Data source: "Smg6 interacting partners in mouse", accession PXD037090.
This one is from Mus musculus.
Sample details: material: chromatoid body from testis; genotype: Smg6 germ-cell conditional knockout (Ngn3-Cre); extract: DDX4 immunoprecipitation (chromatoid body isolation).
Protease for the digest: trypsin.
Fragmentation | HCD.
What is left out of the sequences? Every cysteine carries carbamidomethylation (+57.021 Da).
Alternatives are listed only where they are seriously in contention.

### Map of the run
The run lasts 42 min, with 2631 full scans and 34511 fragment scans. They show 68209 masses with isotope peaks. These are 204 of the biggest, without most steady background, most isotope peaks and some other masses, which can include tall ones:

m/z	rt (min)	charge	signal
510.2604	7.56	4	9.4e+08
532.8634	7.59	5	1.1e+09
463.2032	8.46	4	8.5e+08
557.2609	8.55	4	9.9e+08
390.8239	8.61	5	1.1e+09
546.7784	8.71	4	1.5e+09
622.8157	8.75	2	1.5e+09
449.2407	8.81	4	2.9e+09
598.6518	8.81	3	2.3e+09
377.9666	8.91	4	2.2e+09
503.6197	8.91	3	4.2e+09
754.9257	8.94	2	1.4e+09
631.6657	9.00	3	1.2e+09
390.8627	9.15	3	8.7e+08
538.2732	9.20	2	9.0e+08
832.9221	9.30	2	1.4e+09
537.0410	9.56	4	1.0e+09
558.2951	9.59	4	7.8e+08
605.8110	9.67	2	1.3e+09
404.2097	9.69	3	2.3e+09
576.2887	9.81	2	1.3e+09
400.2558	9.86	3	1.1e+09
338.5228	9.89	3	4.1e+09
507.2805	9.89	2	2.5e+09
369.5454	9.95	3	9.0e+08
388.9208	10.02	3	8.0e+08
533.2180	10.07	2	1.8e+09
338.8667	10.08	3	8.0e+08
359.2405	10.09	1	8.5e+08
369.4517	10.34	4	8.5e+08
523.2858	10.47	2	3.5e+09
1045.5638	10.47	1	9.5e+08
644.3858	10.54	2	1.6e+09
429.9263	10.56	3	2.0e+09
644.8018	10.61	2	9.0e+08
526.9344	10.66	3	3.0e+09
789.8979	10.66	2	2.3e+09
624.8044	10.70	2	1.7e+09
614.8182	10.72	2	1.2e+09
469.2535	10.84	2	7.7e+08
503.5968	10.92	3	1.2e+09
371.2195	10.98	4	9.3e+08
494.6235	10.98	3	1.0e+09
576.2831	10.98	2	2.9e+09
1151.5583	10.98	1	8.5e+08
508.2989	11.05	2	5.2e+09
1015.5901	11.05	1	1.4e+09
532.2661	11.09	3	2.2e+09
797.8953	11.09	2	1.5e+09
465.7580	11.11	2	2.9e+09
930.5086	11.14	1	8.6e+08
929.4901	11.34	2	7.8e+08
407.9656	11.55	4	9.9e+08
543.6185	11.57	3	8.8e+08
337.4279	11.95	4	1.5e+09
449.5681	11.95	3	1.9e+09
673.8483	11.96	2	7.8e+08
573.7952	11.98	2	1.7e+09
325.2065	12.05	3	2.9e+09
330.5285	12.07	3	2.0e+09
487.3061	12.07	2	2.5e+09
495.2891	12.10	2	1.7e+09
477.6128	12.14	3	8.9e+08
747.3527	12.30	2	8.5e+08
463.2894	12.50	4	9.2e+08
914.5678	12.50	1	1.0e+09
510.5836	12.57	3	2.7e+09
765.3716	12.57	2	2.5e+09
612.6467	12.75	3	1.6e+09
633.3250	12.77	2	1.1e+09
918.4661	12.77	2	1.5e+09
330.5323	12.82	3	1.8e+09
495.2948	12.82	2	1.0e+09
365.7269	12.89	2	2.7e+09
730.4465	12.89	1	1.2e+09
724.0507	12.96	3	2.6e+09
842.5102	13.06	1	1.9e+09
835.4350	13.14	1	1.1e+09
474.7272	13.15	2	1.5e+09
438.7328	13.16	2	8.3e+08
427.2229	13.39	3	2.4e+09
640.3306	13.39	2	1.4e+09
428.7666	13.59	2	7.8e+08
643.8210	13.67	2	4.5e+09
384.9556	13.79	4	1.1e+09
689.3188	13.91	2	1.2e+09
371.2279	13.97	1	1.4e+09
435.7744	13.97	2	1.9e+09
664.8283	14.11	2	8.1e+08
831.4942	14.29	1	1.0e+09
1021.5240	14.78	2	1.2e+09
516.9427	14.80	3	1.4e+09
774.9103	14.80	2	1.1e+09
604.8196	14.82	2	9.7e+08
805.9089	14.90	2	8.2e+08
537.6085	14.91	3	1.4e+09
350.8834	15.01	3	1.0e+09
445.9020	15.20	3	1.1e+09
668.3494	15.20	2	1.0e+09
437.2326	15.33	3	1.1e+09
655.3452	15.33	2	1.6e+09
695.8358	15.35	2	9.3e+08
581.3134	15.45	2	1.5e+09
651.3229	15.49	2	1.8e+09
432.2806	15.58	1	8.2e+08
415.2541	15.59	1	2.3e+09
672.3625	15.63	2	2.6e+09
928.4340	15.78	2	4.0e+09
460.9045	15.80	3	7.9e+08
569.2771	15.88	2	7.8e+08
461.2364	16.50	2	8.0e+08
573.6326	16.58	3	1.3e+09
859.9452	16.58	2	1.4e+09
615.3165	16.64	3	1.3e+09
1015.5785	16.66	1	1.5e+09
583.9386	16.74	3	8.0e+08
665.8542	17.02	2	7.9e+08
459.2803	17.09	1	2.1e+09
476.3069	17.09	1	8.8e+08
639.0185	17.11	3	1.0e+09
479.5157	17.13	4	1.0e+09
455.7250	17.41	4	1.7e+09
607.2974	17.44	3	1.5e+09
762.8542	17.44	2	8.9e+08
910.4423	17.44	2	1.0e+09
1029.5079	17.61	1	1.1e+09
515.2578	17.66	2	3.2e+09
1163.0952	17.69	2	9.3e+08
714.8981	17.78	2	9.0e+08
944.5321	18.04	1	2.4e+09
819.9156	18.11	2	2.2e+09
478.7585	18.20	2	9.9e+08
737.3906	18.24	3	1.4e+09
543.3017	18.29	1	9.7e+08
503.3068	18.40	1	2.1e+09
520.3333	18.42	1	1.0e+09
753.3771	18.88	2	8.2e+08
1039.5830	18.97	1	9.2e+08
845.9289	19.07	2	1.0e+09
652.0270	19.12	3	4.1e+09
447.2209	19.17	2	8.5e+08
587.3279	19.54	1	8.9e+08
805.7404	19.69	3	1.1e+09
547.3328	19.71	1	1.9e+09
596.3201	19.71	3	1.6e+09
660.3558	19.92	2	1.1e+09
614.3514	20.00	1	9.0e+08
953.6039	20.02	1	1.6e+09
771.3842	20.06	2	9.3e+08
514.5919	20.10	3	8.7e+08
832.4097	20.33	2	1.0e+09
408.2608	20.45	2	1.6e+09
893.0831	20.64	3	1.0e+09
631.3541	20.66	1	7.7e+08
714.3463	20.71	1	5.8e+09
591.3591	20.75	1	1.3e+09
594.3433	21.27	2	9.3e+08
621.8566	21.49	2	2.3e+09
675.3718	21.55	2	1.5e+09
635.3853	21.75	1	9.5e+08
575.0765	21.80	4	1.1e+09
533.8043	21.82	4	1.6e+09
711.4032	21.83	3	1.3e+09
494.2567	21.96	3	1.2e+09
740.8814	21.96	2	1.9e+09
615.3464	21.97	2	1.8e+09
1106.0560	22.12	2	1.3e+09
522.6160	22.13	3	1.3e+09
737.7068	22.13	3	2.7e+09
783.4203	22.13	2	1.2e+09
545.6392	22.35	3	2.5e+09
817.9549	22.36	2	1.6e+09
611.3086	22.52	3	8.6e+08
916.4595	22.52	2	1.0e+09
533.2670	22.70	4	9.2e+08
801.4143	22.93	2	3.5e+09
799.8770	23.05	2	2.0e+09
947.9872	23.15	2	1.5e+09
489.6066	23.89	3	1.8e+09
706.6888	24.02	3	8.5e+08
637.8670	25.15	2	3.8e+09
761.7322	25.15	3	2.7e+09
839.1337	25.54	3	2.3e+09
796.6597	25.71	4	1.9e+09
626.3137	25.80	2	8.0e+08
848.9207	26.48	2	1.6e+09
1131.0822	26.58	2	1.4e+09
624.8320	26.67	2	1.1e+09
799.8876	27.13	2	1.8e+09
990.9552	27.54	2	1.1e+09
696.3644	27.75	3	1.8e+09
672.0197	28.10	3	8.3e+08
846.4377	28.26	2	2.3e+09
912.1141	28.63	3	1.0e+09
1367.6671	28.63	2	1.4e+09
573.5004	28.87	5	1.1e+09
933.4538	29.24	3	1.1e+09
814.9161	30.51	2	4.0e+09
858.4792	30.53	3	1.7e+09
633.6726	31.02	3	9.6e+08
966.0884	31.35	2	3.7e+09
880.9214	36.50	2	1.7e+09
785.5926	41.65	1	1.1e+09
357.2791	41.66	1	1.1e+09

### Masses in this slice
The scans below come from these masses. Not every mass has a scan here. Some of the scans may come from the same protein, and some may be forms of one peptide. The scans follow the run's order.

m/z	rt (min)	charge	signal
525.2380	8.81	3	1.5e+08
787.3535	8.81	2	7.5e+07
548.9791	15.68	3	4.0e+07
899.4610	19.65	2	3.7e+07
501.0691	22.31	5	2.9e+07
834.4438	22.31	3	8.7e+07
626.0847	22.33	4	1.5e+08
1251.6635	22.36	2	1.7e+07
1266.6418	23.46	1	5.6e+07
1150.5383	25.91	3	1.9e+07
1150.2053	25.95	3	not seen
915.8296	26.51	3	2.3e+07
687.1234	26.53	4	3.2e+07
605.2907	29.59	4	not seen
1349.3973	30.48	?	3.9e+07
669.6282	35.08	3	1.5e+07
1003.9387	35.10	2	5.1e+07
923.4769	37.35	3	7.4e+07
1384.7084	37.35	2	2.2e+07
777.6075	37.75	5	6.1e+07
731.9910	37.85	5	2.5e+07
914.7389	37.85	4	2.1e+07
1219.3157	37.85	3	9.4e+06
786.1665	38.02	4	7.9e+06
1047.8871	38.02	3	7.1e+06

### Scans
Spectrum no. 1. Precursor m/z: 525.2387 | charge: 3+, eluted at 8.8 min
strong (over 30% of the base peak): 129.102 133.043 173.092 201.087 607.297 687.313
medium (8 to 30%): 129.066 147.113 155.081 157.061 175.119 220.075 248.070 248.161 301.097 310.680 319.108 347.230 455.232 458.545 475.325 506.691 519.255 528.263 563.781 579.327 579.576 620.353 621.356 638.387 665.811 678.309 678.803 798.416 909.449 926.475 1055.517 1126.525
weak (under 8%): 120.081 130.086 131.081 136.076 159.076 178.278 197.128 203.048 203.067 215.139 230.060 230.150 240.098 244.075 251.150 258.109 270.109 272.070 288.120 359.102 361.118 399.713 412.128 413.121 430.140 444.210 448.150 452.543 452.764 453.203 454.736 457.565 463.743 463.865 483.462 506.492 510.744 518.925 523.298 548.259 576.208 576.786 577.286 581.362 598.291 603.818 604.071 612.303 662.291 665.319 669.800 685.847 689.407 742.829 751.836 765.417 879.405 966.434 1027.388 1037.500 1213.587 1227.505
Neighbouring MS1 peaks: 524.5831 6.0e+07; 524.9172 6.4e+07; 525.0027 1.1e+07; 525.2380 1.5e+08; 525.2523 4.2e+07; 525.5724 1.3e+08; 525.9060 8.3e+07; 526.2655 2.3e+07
Explained peaks:
- y1 +K, 147.113
- y2 +T, 248.161
- y3 +V, 347.230
- y4 +K, 475.325
- y5 +Y, 638.387
- y6 +C, 798.416
- y6++, 399.713
- y7 +Q, 926.475
- y7++, 463.743
- y8 +E, 1055.517
- y8++, 528.263
- y9++ +A, 563.781
- y10 +S, 1213.587
- y10++, 607.297
- y11++ +C, 687.313
- y11+++, 458.545
- y12++ +E, 751.836
- b2 +AE, 201.087
- b3 +C, 361.118
- b4 +S, 448.150
- y1-H2O, 129.102
- y1-NH3, 130.086
- y2-H2O, 230.150
- y5-NH3, 621.356
- y7-NH3, 909.449
- y7-H2O++, 454.736
- y7-NH3++, 455.232
- y8-H2O, 1037.500
- y8-H2O++, 519.255
- y10-H2O++, 598.291
- y11-H2O++, 678.309
- y11-NH3++, 678.803
- y12-H2O++, 742.829
- b4-H2O, 430.140
- a2, 173.092
- internal SA-CO, 131.081
- internal SA, 159.076
- internal CS-CO, 220.075
- internal CS-H2O, 230.060
- internal EQ-H2O, 240.098
- internal CS, 248.070
- internal EQ, 258.109
- internal SAE-H2O, 270.109
- internal SAE, 288.120
- internal CSA-H2O, 301.097
- internal CSA, 319.108
- imm. C(cam), 133.043
- imm. Y, 136.076
Best candidate: AECSAEQCYKVTK [confident]
From: NADP-dependent malic enzyme (Me1, P06801)

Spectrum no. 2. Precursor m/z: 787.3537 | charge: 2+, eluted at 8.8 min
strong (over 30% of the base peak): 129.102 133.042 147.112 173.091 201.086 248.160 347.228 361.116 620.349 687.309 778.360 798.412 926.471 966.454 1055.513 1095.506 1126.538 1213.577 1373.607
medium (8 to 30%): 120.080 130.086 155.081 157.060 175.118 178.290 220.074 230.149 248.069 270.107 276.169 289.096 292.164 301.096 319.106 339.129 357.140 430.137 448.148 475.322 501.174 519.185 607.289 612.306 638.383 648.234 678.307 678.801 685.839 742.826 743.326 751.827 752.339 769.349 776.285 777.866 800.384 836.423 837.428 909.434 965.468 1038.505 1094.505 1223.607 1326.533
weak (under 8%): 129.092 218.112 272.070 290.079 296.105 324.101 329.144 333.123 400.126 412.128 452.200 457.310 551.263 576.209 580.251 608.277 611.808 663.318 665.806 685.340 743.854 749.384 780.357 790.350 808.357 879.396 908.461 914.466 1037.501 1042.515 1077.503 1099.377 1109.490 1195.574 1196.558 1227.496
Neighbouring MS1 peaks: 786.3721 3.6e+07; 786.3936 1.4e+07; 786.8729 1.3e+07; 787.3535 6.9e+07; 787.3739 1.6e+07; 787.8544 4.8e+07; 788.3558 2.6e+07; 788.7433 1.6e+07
The same neutral mass as scan 1, in a different charge state and at about the same time. Recurring here: that scan's y5, y6, y7, y8, y10, y10++, y11++ and y12++.
Explained peaks:
- y1 +K, 147.112
- y2 +T, 248.160
- y3 +V, 347.228
- y4 +K, 475.322
- y5 +Y, 638.383
- y6 +C, 798.412
- y7 +Q, 926.471
- y8 +E, 1055.513
- y9 +A, 1126.538
- y10 +S, 1213.577
- y10++, 607.289
- y11 +C, 1373.607
- y11++, 687.309
- y12++ +E, 751.827
- b2 +AE, 201.086
- b3 +C, 361.116
- b4 +S, 448.148
- b5 +A, 519.185
- b7 +EQ, 776.285
- b9 +CY, 1099.377
- b11 +KV, 1326.533
- y1-H2O, 129.102
- y1-NH3, 130.086
- y2-H2O, 230.149
- y4-H2O, 457.310
- y7-H2O, 908.461
- y8-H2O, 1037.501
- y10-H2O, 1195.574
- y10-NH3, 1196.558
- y11-H2O++, 678.307
- y11-NH3++, 678.801
- y12-H2O++, 742.826
- y12-NH3++, 743.326
- b4-H2O, 430.137
- b5-H2O, 501.174
- a2, 173.091
- a3, 333.123
- internal CS-CO, 220.074
- internal CS, 248.069
- internal EC-H2O, 272.070
- internal QC, 289.096
- internal EC, 290.079
- internal YK, 292.164
- internal CY-CO, 296.105
- internal CSA-H2O, 301.096
- internal CSA, 319.106
- internal CY, 324.101
- internal AEQ, 329.144
- internal CYKV, 551.263
- internal QCYK, 580.251
- imm. C(cam), 133.042
- y8-H2O 13C, 1038.505
Best candidate: AECSAEQCYKVTK [confident]
From: NADP-dependent malic enzyme (Me1, P06801)

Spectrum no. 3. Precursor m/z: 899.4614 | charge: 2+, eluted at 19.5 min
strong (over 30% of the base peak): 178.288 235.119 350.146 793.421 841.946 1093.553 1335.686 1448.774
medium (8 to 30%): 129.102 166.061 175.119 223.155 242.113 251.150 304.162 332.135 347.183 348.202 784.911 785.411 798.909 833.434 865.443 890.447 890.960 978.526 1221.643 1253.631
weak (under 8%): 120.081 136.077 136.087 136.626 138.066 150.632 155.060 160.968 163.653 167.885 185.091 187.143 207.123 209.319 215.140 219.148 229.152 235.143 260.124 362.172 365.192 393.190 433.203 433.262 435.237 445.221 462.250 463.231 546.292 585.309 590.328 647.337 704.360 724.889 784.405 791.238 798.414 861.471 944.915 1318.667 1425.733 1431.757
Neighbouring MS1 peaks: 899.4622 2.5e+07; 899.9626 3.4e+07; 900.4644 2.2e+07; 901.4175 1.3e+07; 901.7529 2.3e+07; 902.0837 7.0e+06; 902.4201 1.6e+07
Explained peaks:
- y1 +R, 175.119
- y2 +E, 304.162
- y3 +E, 433.203
- y4 +L, 546.292
- y5 +T, 647.337
- y7 +AF, 865.443
- y8 +L, 978.526
- y9 +D, 1093.553
- y10 +K, 1221.643
- y11 +N, 1335.686
- y12 +L, 1448.774
- y12++, 724.889
- y13++ +H, 793.421
- y14++ +P, 841.946
- b3 +DPH, 350.146
- b4 +L, 463.231
- y11-NH3, 1318.667
- y12-NH3, 1431.757
- y13-NH3++, 784.911
- y14-NH3++, 833.434
- b3-H2O, 332.135
- b4-H2O, 445.221
- a2, 185.091
- a4, 435.237
- precursor-H2O++, 890.447
- internal TL-CO, 187.143
- internal PH-CO, 207.123
- internal TL, 215.140
- internal HL-CO, 223.155
- internal PH, 235.119
- internal HL, 251.150
- internal PHL, 348.202
- internal HLN, 365.192
- imm. F, 120.081
- y13-NH3++ 13C, 785.411
Best candidate: DPHLNKDLAFTLEER [confident]
From: NADP-dependent malic enzyme (Me1, P06801)

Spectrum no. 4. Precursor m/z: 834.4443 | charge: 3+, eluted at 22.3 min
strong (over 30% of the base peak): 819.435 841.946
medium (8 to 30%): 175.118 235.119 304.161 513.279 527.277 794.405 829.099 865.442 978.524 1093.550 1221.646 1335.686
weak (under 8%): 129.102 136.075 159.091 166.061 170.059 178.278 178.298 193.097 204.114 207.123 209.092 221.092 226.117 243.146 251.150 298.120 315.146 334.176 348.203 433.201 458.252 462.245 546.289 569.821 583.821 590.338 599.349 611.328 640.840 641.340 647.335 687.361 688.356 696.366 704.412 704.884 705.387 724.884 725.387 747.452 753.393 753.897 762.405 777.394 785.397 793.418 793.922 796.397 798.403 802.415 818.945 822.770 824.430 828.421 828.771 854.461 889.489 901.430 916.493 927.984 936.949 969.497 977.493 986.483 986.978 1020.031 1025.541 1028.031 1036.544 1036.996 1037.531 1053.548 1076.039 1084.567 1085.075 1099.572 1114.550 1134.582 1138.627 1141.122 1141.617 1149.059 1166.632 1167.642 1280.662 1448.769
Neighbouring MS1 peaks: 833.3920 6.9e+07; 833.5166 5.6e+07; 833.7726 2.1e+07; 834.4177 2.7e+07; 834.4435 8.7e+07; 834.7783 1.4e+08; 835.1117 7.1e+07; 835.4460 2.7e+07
Compared with scan 3, the neutral mass is about 703.40 Da heavier. Recurring here: scan 3's y8, y9, y10, y11, y12, y12++, y13++ and y14++. Shifted by that mass: that scan's b3 to 1053.548 (b9 here), b4 to 1166.632 (b10 here).
Explained peaks:
- y1 +R, 175.118
- y2 +E, 304.161
- y3 +E, 433.201
- y4 +L, 546.289
- y5 +T, 647.335
- y6 +F, 794.405
- y7 +A, 865.442
- y8 +L, 978.524
- y9 +D, 1093.550
- y10 +K, 1221.646
- y10++, 611.328
- y11 +N, 1335.686
- y12 +L, 1448.769
- y12++, 724.884
- y13++ +H, 793.418
- y14++ +P, 841.946
- y17++ +TRD, 1028.031
- y18++ +L, 1084.567
- y19++ +L, 1141.122
- b2 +GY, 221.092
- b3 +L, 334.176
- b6 +LTR, 704.412
- b7 +D, 819.435
- b8 +P, 916.493
- b9 +H, 1053.548
- b9++, 527.277
- b10 +L, 1166.632
- b10++, 583.821
- b11 +N, 1280.662
- b11++, 640.840
- b12++ +K, 704.884
- b13++ +D, 762.405
- b14++ +L, 818.945
- b15++ +A, 854.461
- b16++ +F, 927.984
- b19++ +TLE, 1099.572
- b7-NH3, 802.415
- b12-NH3++, 696.366
- b13-H2O++, 753.393
- b13-NH3++, 753.897
- a2, 193.097
- a10, 1138.627
- precursor-NH3+++, 828.771
- internal PH-CO, 207.123
- internal PH, 235.119
- internal NK, 243.146
- internal HL, 251.150
- internal PHL, 348.203
- internal PHLN, 462.245
- internal PHLNK, 590.338
- imm. Y, 136.075
- b11++ 13C, 641.340
- y13++ 13C, 793.922
- precursor-NH3+++ 13C, 829.099
- y18++ 13C, 1085.075
- y19++ 13C, 1141.617
- b10 13C, 1167.642
Best candidate: GYLLTRDPHLNKDLAFTLEER [confident]
From: NADP-dependent malic enzyme (Me1, P06801)

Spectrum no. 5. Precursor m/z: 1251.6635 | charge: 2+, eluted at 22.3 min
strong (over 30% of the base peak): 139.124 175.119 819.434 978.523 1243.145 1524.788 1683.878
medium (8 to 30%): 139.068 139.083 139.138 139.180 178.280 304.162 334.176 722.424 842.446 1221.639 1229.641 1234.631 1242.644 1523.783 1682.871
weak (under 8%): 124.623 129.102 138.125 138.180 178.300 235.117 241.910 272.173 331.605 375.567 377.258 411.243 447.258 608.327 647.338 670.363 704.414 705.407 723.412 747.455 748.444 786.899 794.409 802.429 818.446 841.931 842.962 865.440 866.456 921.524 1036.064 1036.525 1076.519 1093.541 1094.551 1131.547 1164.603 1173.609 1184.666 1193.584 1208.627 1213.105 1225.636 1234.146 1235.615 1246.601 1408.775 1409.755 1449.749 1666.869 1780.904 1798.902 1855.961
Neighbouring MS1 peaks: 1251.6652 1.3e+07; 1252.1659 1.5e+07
Against scan 4, the neutral mass is about 1.00 Da heavier. Recurring here: that scan's y1, y2, y5, y6, y7, y8, y9 and y10. Moved by the same mass, divided by the ion's charge: scan 4's y12 to 1449.749, y14++ to 842.446.
Explained peaks:
- y1 +R, 175.119
- y2 +E, 304.162
- y5 +TLE, 647.338
- y6 +F, 794.409
- y7 +A, 865.440
- y8 +L, 978.523
- y9 +D, 1093.541
- y10 +K, 1221.639
- y12 +LN(+0.98), 1449.749
- y14 +PH, 1683.878
- y14++, 842.446
- y15 +D, 1798.902
- b3 +GYL, 334.176
- b4 +L, 447.258
- b6 +TR, 704.414
- b7 +D, 819.434
- b12, 1409.755
- b13 +D, 1524.788
- b16 +LAF, 1855.961
- b20++, 1164.603
- y9-NH3, 1076.519
- y14-NH3, 1666.869
- y15-H2O, 1780.904
- b9-NH3, 1036.525
- precursor-H2O++, 1242.644
- precursor-NH3++, 1243.145
- internal PH, 235.117
- y9 13C, 1094.551
Best candidate: GYLLTRDPHLN(+0.98)KDLAFTLEER [probable]
From: NADP-dependent malic enzyme (Me1, P06801)

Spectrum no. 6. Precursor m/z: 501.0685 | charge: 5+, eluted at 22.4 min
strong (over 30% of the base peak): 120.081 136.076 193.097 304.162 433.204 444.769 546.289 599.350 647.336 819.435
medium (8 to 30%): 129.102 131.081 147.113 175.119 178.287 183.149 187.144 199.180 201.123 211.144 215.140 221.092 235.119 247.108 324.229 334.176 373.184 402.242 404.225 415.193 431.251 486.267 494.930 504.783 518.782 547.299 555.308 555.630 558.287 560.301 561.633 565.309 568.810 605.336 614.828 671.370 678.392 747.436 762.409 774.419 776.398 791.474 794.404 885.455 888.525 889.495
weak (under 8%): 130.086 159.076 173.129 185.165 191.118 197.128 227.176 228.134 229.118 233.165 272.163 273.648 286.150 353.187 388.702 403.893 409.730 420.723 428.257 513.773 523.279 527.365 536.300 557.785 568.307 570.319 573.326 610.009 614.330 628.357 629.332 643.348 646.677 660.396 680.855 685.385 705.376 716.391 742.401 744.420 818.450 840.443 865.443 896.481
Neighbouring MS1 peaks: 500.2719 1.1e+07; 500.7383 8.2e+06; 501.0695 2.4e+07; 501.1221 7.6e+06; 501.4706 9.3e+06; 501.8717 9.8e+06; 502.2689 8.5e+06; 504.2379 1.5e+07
Same neutral mass as scan 4, at another charge and at about the same time. The peaks in common include scan 4's b13++, y1, y2, y3, y4, y5, y6 and y7.
Explained peaks:
- y1 +R, 175.119
- y2 +E, 304.162
- y3 +E, 433.204
- y4 +L, 546.289
- y4++, 273.648
- y5 +T, 647.336
- y6 +F, 794.404
- y7 +A, 865.443
- y14+++, 561.633
- b2 +GY, 221.092
- b3 +L, 334.176
- b7, 819.435
- b13++, 762.409
- y2-H2O, 286.150
- y3-H2O, 415.193
- y6-H2O++, 388.702
- a2, 193.097
- internal LT-CO, 187.144
- internal LT-H2O, 197.128
- internal LL-CO, 199.180
- internal DL-CO, 201.123
- internal LT, 215.140
- internal LL, 227.176
- internal LN, 228.134
- internal DL, 229.118
- internal PH, 235.119
- internal TRD, 373.184
- internal LTRD, 486.267
- imm. F, 120.081
- imm. Y, 136.076
Best candidate: GYLLTRDPHLNKDLAFTLEER [confident]
From: NADP-dependent malic enzyme (Me1, P06801)

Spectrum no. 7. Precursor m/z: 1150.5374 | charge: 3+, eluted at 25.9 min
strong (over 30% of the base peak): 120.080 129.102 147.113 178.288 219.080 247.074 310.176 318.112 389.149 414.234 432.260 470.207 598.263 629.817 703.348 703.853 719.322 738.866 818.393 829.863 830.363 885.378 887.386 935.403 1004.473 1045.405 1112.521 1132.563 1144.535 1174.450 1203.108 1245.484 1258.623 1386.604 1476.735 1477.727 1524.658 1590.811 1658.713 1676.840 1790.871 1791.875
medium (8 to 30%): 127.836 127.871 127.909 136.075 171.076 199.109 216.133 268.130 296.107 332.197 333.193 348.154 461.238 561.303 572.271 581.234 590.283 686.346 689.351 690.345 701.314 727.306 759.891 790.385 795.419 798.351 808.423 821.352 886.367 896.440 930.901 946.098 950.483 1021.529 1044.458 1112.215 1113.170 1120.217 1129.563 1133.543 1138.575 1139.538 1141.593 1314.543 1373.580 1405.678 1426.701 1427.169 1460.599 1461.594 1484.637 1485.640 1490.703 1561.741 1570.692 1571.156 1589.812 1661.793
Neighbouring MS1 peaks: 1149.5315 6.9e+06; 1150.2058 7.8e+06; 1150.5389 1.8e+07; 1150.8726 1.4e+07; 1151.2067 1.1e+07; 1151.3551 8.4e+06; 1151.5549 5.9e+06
Explained peaks:
- y1 +K, 147.113
- y2 +Y, 310.176
- y3 +C, 470.207
- y4 +Q, 598.263
- y5 +E, 727.306
- y6 +A, 798.351
- y7 +S, 885.378
- y8 +C, 1045.405
- y9 +E, 1174.450
- y10 +A, 1245.484
- y11 +K, 1373.580
- y12 +S, 1460.599
- y14 +PT, 1658.713
- y14++, 829.863
- y15++ +N(+0.98), 887.386
- y16++ +S, 930.901
- b2 +DM, 247.074
- b3 +A, 318.112
- b4 +A, 389.149
- b8, 935.403
- b11 +PII, 1258.623
- b11++, 629.817
- b12 +F, 1405.678
- b12++, 703.348
- b13 +A, 1476.735
- b13++, 738.866
- b14 +L, 1589.812
- b14++, 795.419
- b15 +S, 1676.840
- b16 +N(+0.98), 1791.875
- b16++, 896.440
- b21++, 1138.575
- b22++ +E, 1203.108
- b27++, 1490.703
- b28++ +C, 1570.692
- y1-H2O, 129.102
- y4-NH3, 581.234
- y14-NH3++, 821.352
- b21-H2O++, 1129.563
- a2, 219.080
- precursor-H2O+++, 1144.535
- internal PT, 199.109
- internal SK, 216.133
- internal IFA, 332.197
- internal PTSK, 414.234
- imm. F, 120.080
- imm. Y, 136.075
- b12++ 13C, 703.853
- y14++ 13C, 830.363
- y12 13C, 1461.594
- b13 13C, 1477.727
- b14 13C, 1590.811
Best candidate: DMAAFNERPIIFALSN(+0.98)PTSKAECSAEQCYK [confident]
From: NADP-dependent malic enzyme (Me1, P06801)

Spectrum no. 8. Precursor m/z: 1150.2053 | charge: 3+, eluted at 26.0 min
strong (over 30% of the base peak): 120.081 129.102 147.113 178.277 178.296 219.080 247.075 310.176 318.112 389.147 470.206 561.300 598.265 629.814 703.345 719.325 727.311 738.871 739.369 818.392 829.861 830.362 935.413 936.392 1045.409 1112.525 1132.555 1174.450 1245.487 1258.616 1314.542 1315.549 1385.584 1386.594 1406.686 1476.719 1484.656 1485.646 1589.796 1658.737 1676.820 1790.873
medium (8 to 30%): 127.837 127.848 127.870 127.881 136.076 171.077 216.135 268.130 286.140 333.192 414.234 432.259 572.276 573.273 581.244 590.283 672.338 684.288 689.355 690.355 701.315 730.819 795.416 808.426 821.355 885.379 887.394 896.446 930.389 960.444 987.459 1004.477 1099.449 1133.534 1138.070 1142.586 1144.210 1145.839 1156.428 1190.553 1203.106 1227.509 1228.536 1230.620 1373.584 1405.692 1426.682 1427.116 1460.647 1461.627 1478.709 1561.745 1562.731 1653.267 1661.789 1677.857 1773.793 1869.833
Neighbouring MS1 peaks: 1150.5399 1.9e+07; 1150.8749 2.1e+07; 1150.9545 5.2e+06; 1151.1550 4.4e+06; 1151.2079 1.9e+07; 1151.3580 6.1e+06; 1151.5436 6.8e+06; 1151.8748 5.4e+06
Compared with scan 7, the neutral mass is about 1.00 Da lighter. Recurring here: scan 7's y5, y7, y8, y9, y10, y11, y14 and y14++. Moved by the same mass, divided by the ion's charge: scan 7's b16 to 1790.873, b21++ to 1138.070, y16++ to 930.389.
Explained peaks:
- y1 +K, 147.113
- y2 +Y, 310.176
- y3 +C, 470.206
- y4 +Q, 598.265
- y5 +E, 727.311
- y7 +SA, 885.379
- y8 +C, 1045.409
- y9 +E, 1174.450
- y10 +A, 1245.487
- y11 +K, 1373.584
- y12++ +S, 730.819
- y14 +PT, 1658.737
- y14++, 829.861
- y16++ +SN, 930.389
- b2 +DM, 247.075
- b3 +A, 318.112
- b4 +A, 389.147
- b8, 935.413
- b10++ +PI, 573.273
- b11 +I, 1258.616
- b11++, 629.814
- b12 +F, 1405.692
- b12++, 703.345
- b13 +A, 1476.719
- b13++, 738.871
- b14 +L, 1589.796
- b14++, 795.416
- b15 +S, 1676.820
- b16 +N, 1790.873
- b21++, 1138.070
- y1-H2O, 129.102
- y4-NH3, 581.244
- y9-H2O, 1156.428
- y14-NH3++, 821.355
- a2, 219.080
- precursor-H2O+++, 1144.210
- internal SK, 216.135
- internal PTS-H2O, 268.130
- internal PTS, 286.140
- internal PTSK, 414.234
- imm. F, 120.081
- imm. Y, 136.076
- b13++ 13C, 739.369
- y14++ 13C, 830.362
- b12 13C, 1406.686
Best candidate: DMAAFNERPIIFALSNPTSKAECSAEQCYK [confident]
From: NADP-dependent malic enzyme (Me1, P06801)

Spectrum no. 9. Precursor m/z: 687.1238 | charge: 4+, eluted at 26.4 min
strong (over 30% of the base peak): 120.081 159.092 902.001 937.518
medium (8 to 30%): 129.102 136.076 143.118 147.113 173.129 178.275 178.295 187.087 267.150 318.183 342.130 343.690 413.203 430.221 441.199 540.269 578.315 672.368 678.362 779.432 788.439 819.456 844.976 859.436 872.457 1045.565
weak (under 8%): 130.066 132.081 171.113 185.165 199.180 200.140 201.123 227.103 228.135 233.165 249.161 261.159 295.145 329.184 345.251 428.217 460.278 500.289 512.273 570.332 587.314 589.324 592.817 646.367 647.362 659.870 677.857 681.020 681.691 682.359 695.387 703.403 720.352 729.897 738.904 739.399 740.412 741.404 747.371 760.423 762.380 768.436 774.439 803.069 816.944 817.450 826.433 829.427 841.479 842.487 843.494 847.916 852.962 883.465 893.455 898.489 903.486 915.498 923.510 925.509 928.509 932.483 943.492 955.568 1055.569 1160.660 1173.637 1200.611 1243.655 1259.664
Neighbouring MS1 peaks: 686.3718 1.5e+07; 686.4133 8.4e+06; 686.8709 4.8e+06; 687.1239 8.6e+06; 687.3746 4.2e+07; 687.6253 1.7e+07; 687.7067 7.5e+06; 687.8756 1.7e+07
Explained peaks:
- y1 +K, 147.113
- y3 +VV, 345.251
- y3++, 173.129
- y4 +D, 460.278
- y5 +E, 589.324
- y6++ +P, 343.690
- y7 +W, 872.457
- y8 +A, 943.492
- b2 +GL, 171.113
- b3 +F, 318.183
- b7, 768.436
- b8 +D, 883.465
- b12++, 659.870
- b13++ +A, 695.387
- b14++ +S, 738.904
- b15++ +V, 788.439
- b16++ +L, 844.976
- b17++ +N, 902.001
- b18++ +A, 937.518
- y1-H2O, 129.102
- y7-NH3++, 428.217
- b5-H2O, 500.289
- b14-H2O++, 729.897
- b15-H2O++, 779.432
- b18-H2O++, 928.509
- a2, 143.118
- internal LN-CO, 200.140
- internal IS, 201.123
- internal PE, 227.103
- internal LN, 228.135
- internal LF-CO, 233.165
- internal LF, 261.159
- internal PED, 342.130
- internal PEDV, 441.199
- internal PEDVV, 540.269
- imm. F, 120.081
- imm. W, 159.092
- b14++ 13C, 739.399
Best candidate: GLFISIHDKGHIASVLNAWPEDVVK [confident]
From: NADP-dependent malic enzyme (Me1, P06801)

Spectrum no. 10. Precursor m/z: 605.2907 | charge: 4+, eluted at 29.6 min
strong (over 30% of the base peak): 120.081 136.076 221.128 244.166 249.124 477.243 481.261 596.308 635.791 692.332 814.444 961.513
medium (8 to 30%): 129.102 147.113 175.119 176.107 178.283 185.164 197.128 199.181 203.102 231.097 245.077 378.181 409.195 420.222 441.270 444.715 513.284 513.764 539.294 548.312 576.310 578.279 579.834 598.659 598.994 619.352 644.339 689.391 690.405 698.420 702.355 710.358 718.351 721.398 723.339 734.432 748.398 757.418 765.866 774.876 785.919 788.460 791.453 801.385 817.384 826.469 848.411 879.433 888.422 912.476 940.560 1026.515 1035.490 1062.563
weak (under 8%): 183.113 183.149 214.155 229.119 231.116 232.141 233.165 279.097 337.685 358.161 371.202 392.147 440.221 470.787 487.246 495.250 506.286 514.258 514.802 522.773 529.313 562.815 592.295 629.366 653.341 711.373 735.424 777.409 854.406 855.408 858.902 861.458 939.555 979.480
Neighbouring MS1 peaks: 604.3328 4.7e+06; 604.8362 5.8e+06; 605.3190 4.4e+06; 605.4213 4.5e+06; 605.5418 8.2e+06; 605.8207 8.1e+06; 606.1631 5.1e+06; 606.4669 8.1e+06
Explained peaks: no assignments
Best candidate: unidentified
Some peaks fit a peptide that may have been co-isolated: LDKGQIQEIVLVGGSTR, 3+, precursor 605.01. Ions: y1 175.119, b2 229.119, y4 420.222, y5 477.243, y6 576.310, y7 689.391, y8 788.460, b8 912.476

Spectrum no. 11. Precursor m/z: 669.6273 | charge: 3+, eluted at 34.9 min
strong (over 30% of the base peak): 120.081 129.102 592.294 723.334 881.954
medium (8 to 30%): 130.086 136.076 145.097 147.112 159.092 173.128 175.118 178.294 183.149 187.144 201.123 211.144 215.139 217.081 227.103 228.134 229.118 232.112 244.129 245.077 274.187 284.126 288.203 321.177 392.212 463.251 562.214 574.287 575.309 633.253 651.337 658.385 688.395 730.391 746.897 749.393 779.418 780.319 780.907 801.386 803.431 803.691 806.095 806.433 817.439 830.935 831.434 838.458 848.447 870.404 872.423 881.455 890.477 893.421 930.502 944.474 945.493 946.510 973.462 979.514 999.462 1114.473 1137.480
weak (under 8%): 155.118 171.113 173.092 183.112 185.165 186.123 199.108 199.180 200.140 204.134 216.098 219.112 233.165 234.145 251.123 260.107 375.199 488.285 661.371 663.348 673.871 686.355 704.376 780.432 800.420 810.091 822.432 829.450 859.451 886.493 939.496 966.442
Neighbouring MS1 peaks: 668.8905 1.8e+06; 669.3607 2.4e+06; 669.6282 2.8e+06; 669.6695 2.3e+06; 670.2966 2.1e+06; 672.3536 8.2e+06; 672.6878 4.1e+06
Explained peaks:
- y1 +K, 147.112
- y2 +S, 234.145
- y3 +S, 321.177
- y4 +A, 392.212
- y5 +A, 463.251
- y6 +E, 592.294
- y7 +M, 723.334
- y8 +F, 870.404
- y10 +DE, 1114.473
- b3 +GPE, 284.126
- b5 +YD, 562.214
- b6 +A, 633.253
- b7 +F, 780.319
- b10 +LDE, 1137.480
- y1-H2O, 129.102
- y1-NH3, 130.086
- y6-H2O, 574.287
- imm. F, 120.081
- imm. Y, 136.076
Best candidate: GPEYDAFLDEFMEAASSK [confident]
From: NADP-dependent malic enzyme (Me1, P06801)

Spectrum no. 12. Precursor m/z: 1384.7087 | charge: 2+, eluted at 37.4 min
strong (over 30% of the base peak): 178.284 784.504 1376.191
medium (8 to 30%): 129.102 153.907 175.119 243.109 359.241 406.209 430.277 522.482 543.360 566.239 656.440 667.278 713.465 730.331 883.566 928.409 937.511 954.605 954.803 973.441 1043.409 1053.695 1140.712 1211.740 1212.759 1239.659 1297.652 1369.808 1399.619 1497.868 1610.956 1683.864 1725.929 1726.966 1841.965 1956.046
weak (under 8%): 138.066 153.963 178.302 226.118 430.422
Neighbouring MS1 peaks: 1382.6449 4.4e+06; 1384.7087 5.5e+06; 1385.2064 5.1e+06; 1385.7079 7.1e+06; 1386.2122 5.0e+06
Explained peaks:
- y1 +R, 175.119
- y3 +AL, 359.241
- y4 +A, 430.277
- y5 +L, 543.360
- y6 +L, 656.440
- y7 +G, 713.465
- y8 +A, 784.504
- y9 +V, 883.566
- y10 +A, 954.605
- y11 +V, 1053.695
- y12 +S, 1140.712
- y13 +A, 1211.740
- y15 +GT, 1369.808
- y16 +Q, 1497.868
- y17 +I, 1610.956
- b3 +NKY, 406.209
- b4 +C, 566.239
- b5 +T, 667.278
- b7 +FN, 928.409
- b8 +D, 1043.409
- b11 +DIQ, 1399.619
- b25++, 1297.652
- b2-NH3, 226.118
- precursor-NH3++, 1376.191
Best candidate: NKYCTFNDDIQGTASVAVAGLLAALR [confident]
From: NADP-dependent malic enzyme (Me1, P06801)

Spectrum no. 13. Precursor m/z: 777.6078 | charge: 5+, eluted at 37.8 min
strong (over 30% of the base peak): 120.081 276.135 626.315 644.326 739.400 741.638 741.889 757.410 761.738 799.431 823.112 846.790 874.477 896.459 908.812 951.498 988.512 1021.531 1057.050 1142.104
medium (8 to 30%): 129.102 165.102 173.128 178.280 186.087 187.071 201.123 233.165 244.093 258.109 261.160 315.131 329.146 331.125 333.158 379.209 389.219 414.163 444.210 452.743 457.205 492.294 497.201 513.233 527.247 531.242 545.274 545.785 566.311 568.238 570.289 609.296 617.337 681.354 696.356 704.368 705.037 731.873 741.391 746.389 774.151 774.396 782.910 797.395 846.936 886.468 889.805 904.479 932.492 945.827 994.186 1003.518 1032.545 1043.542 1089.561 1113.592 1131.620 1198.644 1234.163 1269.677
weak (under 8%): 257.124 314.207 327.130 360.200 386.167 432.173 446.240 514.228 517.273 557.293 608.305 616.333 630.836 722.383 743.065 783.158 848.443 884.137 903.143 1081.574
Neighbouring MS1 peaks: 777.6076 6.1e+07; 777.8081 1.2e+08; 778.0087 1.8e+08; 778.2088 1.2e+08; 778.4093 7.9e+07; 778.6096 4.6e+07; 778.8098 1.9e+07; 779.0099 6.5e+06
Explained peaks:
- y3 +NAR, 360.200
- y5 +KE, 617.337
- y6 +S, 704.368
- y8 +GL, 874.477
- y9 +E, 1003.518
- y10 +K, 1131.620
- y10++, 566.311
- y11++ +E, 630.836
- y12++ +M, 696.356
- y13++ +A, 731.873
- y14++ +M, 797.395
- y16++ +VV, 896.459
- y18++ +HL, 1021.531
- y18+++, 681.354
- y19++ +A, 1057.050
- y19+++, 705.037
- y20++ +I, 1113.592
- y21++ +G, 1142.104
- y21+++, 761.738
- y22++ +L, 1198.644
- y22+++, 799.431
- y23++ +A, 1234.163
- y23+++, 823.112
- y24++ +A, 1269.677
- y24+++, 846.790
- y25+++ +E, 889.805
- y26+++ +G, 908.812
- y27+++ +A, 932.492
- y28+++ +G, 951.498
- y29+++ +Q, 994.186
- b2 +LS, 201.123
- b4 +DQ, 444.210
- b6 +TV, 644.326
- b7 +L, 757.410
- b8 +F, 904.479
- b9 +Q, 1032.545
- b10 +G, 1089.561
- b5-H2O, 527.247
- b6-H2O, 626.315
- b7-H2O, 739.400
- b8-H2O, 886.468
- a2, 173.128
- a6, 616.333
- internal QG, 186.087
- internal GE, 187.071
- internal LF-CO, 233.165
- internal DQ, 244.093
- internal QGA, 257.124
- internal AGE, 258.109
- internal LF, 261.160
- internal FQ, 276.135
- internal TVL, 314.207
- internal ENA, 315.131
- internal AGEA, 329.146
- internal SDQ, 331.125
- internal FQG, 333.158
- internal GIAH, 379.209
- internal LFQ, 389.219
- internal SDQT, 432.173
- internal LFQG, 446.240
- imm. F, 120.081
Best candidate: LSDQTVLFQGAGEAALGIAHLVVMAMEKEGLSKENAR [confident]
From: NADP-dependent malic enzyme (Me1, P06801)

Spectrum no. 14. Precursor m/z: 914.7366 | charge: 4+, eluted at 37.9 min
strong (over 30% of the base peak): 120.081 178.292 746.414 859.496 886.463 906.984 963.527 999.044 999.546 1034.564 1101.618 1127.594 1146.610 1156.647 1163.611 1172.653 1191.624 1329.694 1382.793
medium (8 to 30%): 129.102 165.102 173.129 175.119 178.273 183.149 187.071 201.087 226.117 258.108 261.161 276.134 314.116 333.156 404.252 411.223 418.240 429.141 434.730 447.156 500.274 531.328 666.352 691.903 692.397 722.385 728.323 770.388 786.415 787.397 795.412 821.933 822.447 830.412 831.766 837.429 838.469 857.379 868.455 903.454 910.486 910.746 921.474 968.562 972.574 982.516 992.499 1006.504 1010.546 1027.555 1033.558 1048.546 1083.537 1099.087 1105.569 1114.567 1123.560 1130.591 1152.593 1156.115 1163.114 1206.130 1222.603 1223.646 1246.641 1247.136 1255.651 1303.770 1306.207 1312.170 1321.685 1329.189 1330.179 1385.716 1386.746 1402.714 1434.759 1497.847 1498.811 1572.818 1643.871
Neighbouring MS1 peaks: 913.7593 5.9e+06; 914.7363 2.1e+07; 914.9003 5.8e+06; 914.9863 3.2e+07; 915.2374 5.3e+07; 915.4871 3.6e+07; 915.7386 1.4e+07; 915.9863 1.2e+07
Explained peaks:
- y4, 404.252
- y8, 921.474
- y9 +A, 992.499
- y10 +M, 1123.560
- y11 +V, 1222.603
- y12 +V, 1321.685
- y13 +L, 1434.759
- y14++ +H, 786.415
- y15++ +A, 821.933
- y17++ +GI, 906.984
- y18++ +L, 963.527
- y19++ +A, 999.044
- y20++ +A, 1034.564
- y21++ +E, 1099.087
- y22++ +G, 1127.594
- y23++ +A, 1163.114
- y24++ +G, 1191.624
- y25++ +Q, 1255.651
- y25+++, 837.429
- y26++ +F, 1329.189
- y27++ +L, 1385.716
- y30+++ +QTV, 1033.558
- b7, 787.397
- b8 +V, 886.463
- b9 +L, 999.546
- b9++, 500.274
- b10 +F, 1146.610
- b12++ +QG, 666.352
- b13 +A, 1402.714
- b16++ +GEA, 830.412
- y1-H2O, 129.102
- y8-H2O, 903.454
- y25-H2O++, 1246.641
- y25-NH3++, 1247.136
- b2-NH3, 226.117
- b8-H2O, 868.455
- b8-H2O++, 434.730
- b9-NH3, 982.516
- precursor-NH3++++, 910.486
- internal GE, 187.071
- internal EA, 201.087
- internal AGE, 258.108
- internal LF, 261.161
- internal FQ, 276.134
- internal FQG, 333.156
- imm. F, 120.081
- y23++ 13C, 1163.611
- y26++ 13C, 1329.694
Best candidate: NKLSDQTVLFQGAGEAALGIAHLVVMAMEKEGLSK [confident]
From: NADP-dependent malic enzyme (Me1, P06801)

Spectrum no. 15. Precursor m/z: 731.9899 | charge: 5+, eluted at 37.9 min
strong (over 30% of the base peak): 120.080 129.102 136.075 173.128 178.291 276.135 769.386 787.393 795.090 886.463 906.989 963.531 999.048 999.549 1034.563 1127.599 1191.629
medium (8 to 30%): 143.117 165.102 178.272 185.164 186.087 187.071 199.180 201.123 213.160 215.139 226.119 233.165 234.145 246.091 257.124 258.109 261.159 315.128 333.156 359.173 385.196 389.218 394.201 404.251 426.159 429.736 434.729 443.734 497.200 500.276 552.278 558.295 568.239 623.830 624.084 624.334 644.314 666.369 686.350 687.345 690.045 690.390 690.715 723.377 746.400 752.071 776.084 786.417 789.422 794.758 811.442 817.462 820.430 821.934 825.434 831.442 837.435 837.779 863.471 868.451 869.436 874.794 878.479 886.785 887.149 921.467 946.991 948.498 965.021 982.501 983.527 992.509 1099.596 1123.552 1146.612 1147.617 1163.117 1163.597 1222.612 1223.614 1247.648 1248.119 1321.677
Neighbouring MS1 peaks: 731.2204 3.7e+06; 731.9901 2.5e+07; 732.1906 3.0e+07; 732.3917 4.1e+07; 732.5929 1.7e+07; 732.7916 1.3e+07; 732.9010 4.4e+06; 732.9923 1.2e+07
The same neutral mass as scan 14, in a different charge state and at about the same time. The peaks in common include scan 14's y17++, y18++, y19++, y20++, y22++, y23++, y24++ and y25+++.
Explained peaks:
- y2 +SK, 234.145
- y4 +GL, 404.251
- y8, 921.467
- y9 +A, 992.509
- y10 +M, 1123.552
- y11 +V, 1222.612
- y12 +V, 1321.677
- y14++ +HL, 786.417
- y15++ +A, 821.934
- y16++ +I, 878.479
- y17++ +G, 906.989
- y18++ +L, 963.531
- y19++ +A, 999.048
- y19+++, 666.369
- y20++ +A, 1034.563
- y20+++, 690.045
- y22++ +GE, 1127.599
- y22+++, 752.071
- y23++ +A, 1163.117
- y24++ +G, 1191.629
- y24+++, 794.758
- y25+++ +Q, 837.435
- b5, 558.295
- b6 +Q, 686.350
- b7 +T, 787.393
- b7++, 394.201
- b8 +V, 886.463
- b8++, 443.734
- b9 +L, 999.549
- b9++, 500.276
- b10 +F, 1146.612
- y1-H2O, 129.102
- b2-NH3, 226.119
- b7-H2O, 769.386
- b7-H2O++, 385.196
- b8-H2O, 868.451
- b8-NH3, 869.436
- b8-H2O++, 434.729
- internal LS-CO, 173.128
- internal VL-CO, 185.164
- internal QG, 186.087
- internal GE, 187.071
- internal LS, 201.123
- internal VL, 213.160
- internal LF-CO, 233.165
- internal QGA, 257.124
- internal AGE, 258.109
- internal LF, 261.159
- internal FQ, 276.135
- internal GAGE, 315.128
- internal FQG, 333.156
- internal LFQ, 389.218
- imm. F, 120.080
- y24+++ 13C, 795.090
- b10 13C, 1147.617
- y11 13C, 1223.614
Best candidate: NKLSDQTVLFQGAGEAALGIAHLVVMAMEKEGLSK [confident]
From: NADP-dependent malic enzyme (Me1, P06801)

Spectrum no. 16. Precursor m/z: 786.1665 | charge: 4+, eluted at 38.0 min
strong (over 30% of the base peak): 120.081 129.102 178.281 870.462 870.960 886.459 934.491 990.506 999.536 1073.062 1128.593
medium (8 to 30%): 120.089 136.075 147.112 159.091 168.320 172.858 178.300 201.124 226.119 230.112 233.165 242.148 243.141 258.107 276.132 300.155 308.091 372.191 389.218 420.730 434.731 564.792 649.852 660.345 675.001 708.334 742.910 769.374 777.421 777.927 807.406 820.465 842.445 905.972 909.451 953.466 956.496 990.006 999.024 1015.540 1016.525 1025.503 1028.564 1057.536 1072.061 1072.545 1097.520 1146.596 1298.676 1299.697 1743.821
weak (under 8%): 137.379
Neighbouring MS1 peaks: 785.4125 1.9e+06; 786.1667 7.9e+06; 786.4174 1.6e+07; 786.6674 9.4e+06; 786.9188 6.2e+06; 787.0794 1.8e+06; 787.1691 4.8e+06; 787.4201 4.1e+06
Compared with scan 15, this peptide measures about 514.28 Da lighter. Shared peaks include scan 15's b8, b9 and b10. Moved by the same mass, divided by the ion's charge: scan 15's y11 to 708.334 (y6 here), y12 to 807.406 (y7 here), y15++ to 564.792 (y10++ here), y17++ to 649.852 (y12++ here), y20++ to 777.421 (y15++ here).
Explained peaks:
- y1 +K, 147.112
- y6, 708.334
- y7 +V, 807.406
- y9 +HL, 1057.536
- y10 +A, 1128.593
- y10++, 564.792
- y12 +GI, 1298.676
- y12++, 649.852
- y15++ +AAL, 777.421
- y17++ +GE, 870.462
- y18++ +A, 905.972
- y19++ +G, 934.491
- y21++ +FQ, 1072.061
- b2 +NK, 243.141
- b8, 886.459
- b9 +L, 999.536
- b10 +F, 1146.596
- y1-H2O, 129.102
- y20-NH3++, 990.006
- b2-NH3, 226.119
- b7-H2O, 769.374
- b8-H2O++, 434.731
- b20-NH3++, 999.024
- internal QT, 230.112
- internal ALG, 242.148
- internal AGE, 258.107
- internal FQ, 276.132
- imm. F, 120.081
- y15++ 13C, 777.927
- y17++ 13C, 870.960
- y20-NH3++ 13C, 990.506
Best candidate: NKLSDQTVLFQGAGEAALGIAHLVVMAMEK [probable]
From: NADP-dependent malic enzyme (Me1, P06801)

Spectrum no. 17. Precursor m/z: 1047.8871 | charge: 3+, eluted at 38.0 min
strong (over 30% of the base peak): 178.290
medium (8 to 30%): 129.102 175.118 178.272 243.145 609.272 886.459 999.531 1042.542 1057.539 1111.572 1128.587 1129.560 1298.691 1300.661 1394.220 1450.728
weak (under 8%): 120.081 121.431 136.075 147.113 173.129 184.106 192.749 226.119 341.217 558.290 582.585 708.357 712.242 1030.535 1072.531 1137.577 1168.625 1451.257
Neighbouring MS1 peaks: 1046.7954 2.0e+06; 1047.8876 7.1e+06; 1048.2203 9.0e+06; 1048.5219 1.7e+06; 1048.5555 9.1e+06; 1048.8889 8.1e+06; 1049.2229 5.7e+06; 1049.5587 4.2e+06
The same neutral mass as scan 16, at another charge and at about the same time. The peaks in common include that scan's b2, b8, b9, y1, y9, y10 and y12.
Explained peaks:
- y1 +K, 147.113
- y5, 609.272
- y9, 1057.539
- y10 +A, 1128.587
- y12 +GI, 1298.691
- b2 +NK, 243.145
- b5 +LSD, 558.290
- b8 +QTV, 886.459
- b9 +L, 999.531
- b22++, 1111.572
- y1-H2O, 129.102
- b2-NH3, 226.119
- imm. F, 120.081
Best candidate: NKLSDQTVLFQGAGEAALGIAHLVVMAMEK [probable]
From: NADP-dependent malic enzyme (Me1, P06801)

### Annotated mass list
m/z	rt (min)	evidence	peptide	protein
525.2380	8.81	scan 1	AECSAEQCYKVTK	Me1
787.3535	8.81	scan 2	AECSAEQCYKVTK	Me1
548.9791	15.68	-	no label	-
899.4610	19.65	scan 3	DPHLNKDLAFTLEER	Me1
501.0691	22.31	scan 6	GYLLTRDPHLNKDLAFTLEER	Me1
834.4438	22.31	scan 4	GYLLTRDPHLNKDLAFTLEER	Me1
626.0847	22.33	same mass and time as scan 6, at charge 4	GYLLTRDPHLNKDLAFTLEER	Me1
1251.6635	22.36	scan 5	GYLLTRDPHLN(+0.98)KDLAFTLEER	Me1
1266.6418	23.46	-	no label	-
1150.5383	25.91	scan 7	DMAAFNERPIIFALSN(+0.98)PTSKAECSAEQCYK	Me1
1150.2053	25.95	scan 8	DMAAFNERPIIFALSNPTSKAECSAEQCYK	Me1
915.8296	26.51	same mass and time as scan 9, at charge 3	GLFISIHDKGHIASVLNAWPEDVVK	Me1
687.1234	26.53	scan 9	GLFISIHDKGHIASVLNAWPEDVVK	Me1
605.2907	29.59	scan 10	no label	-
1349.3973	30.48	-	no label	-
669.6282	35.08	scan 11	GPEYDAFLDEFMEAASSK	Me1
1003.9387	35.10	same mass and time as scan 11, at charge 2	GPEYDAFLDEFMEAASSK	Me1
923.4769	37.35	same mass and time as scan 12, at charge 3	NKYCTFNDDIQGTASVAVAGLLAALR	Me1
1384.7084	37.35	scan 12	NKYCTFNDDIQGTASVAVAGLLAALR	Me1
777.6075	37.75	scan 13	LSDQTVLFQGAGEAALGIAHLVVMAMEKEGLSKENAR	Me1
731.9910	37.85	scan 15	NKLSDQTVLFQGAGEAALGIAHLVVMAMEKEGLSK	Me1
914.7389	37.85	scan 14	NKLSDQTVLFQGAGEAALGIAHLVVMAMEKEGLSK	Me1
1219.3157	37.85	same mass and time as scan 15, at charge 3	NKLSDQTVLFQGAGEAALGIAHLVVMAMEKEGLSK	Me1
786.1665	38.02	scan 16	NKLSDQTVLFQGAGEAALGIAHLVVMAMEK	Me1
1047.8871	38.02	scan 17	NKLSDQTVLFQGAGEAALGIAHLVVMAMEK	Me1

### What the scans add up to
- Scans 1, 2, 3, 4, 5, 6, 7, 8, 9, 11, 12, 13, 14, 15, 16 and 17: 10 peptides of NADP-dependent malic enzyme (Me1, P06801). These scans cover residues 15-35, 122-146, 218-235, 261-286, 290-328 and 393-425 of its 572 residues.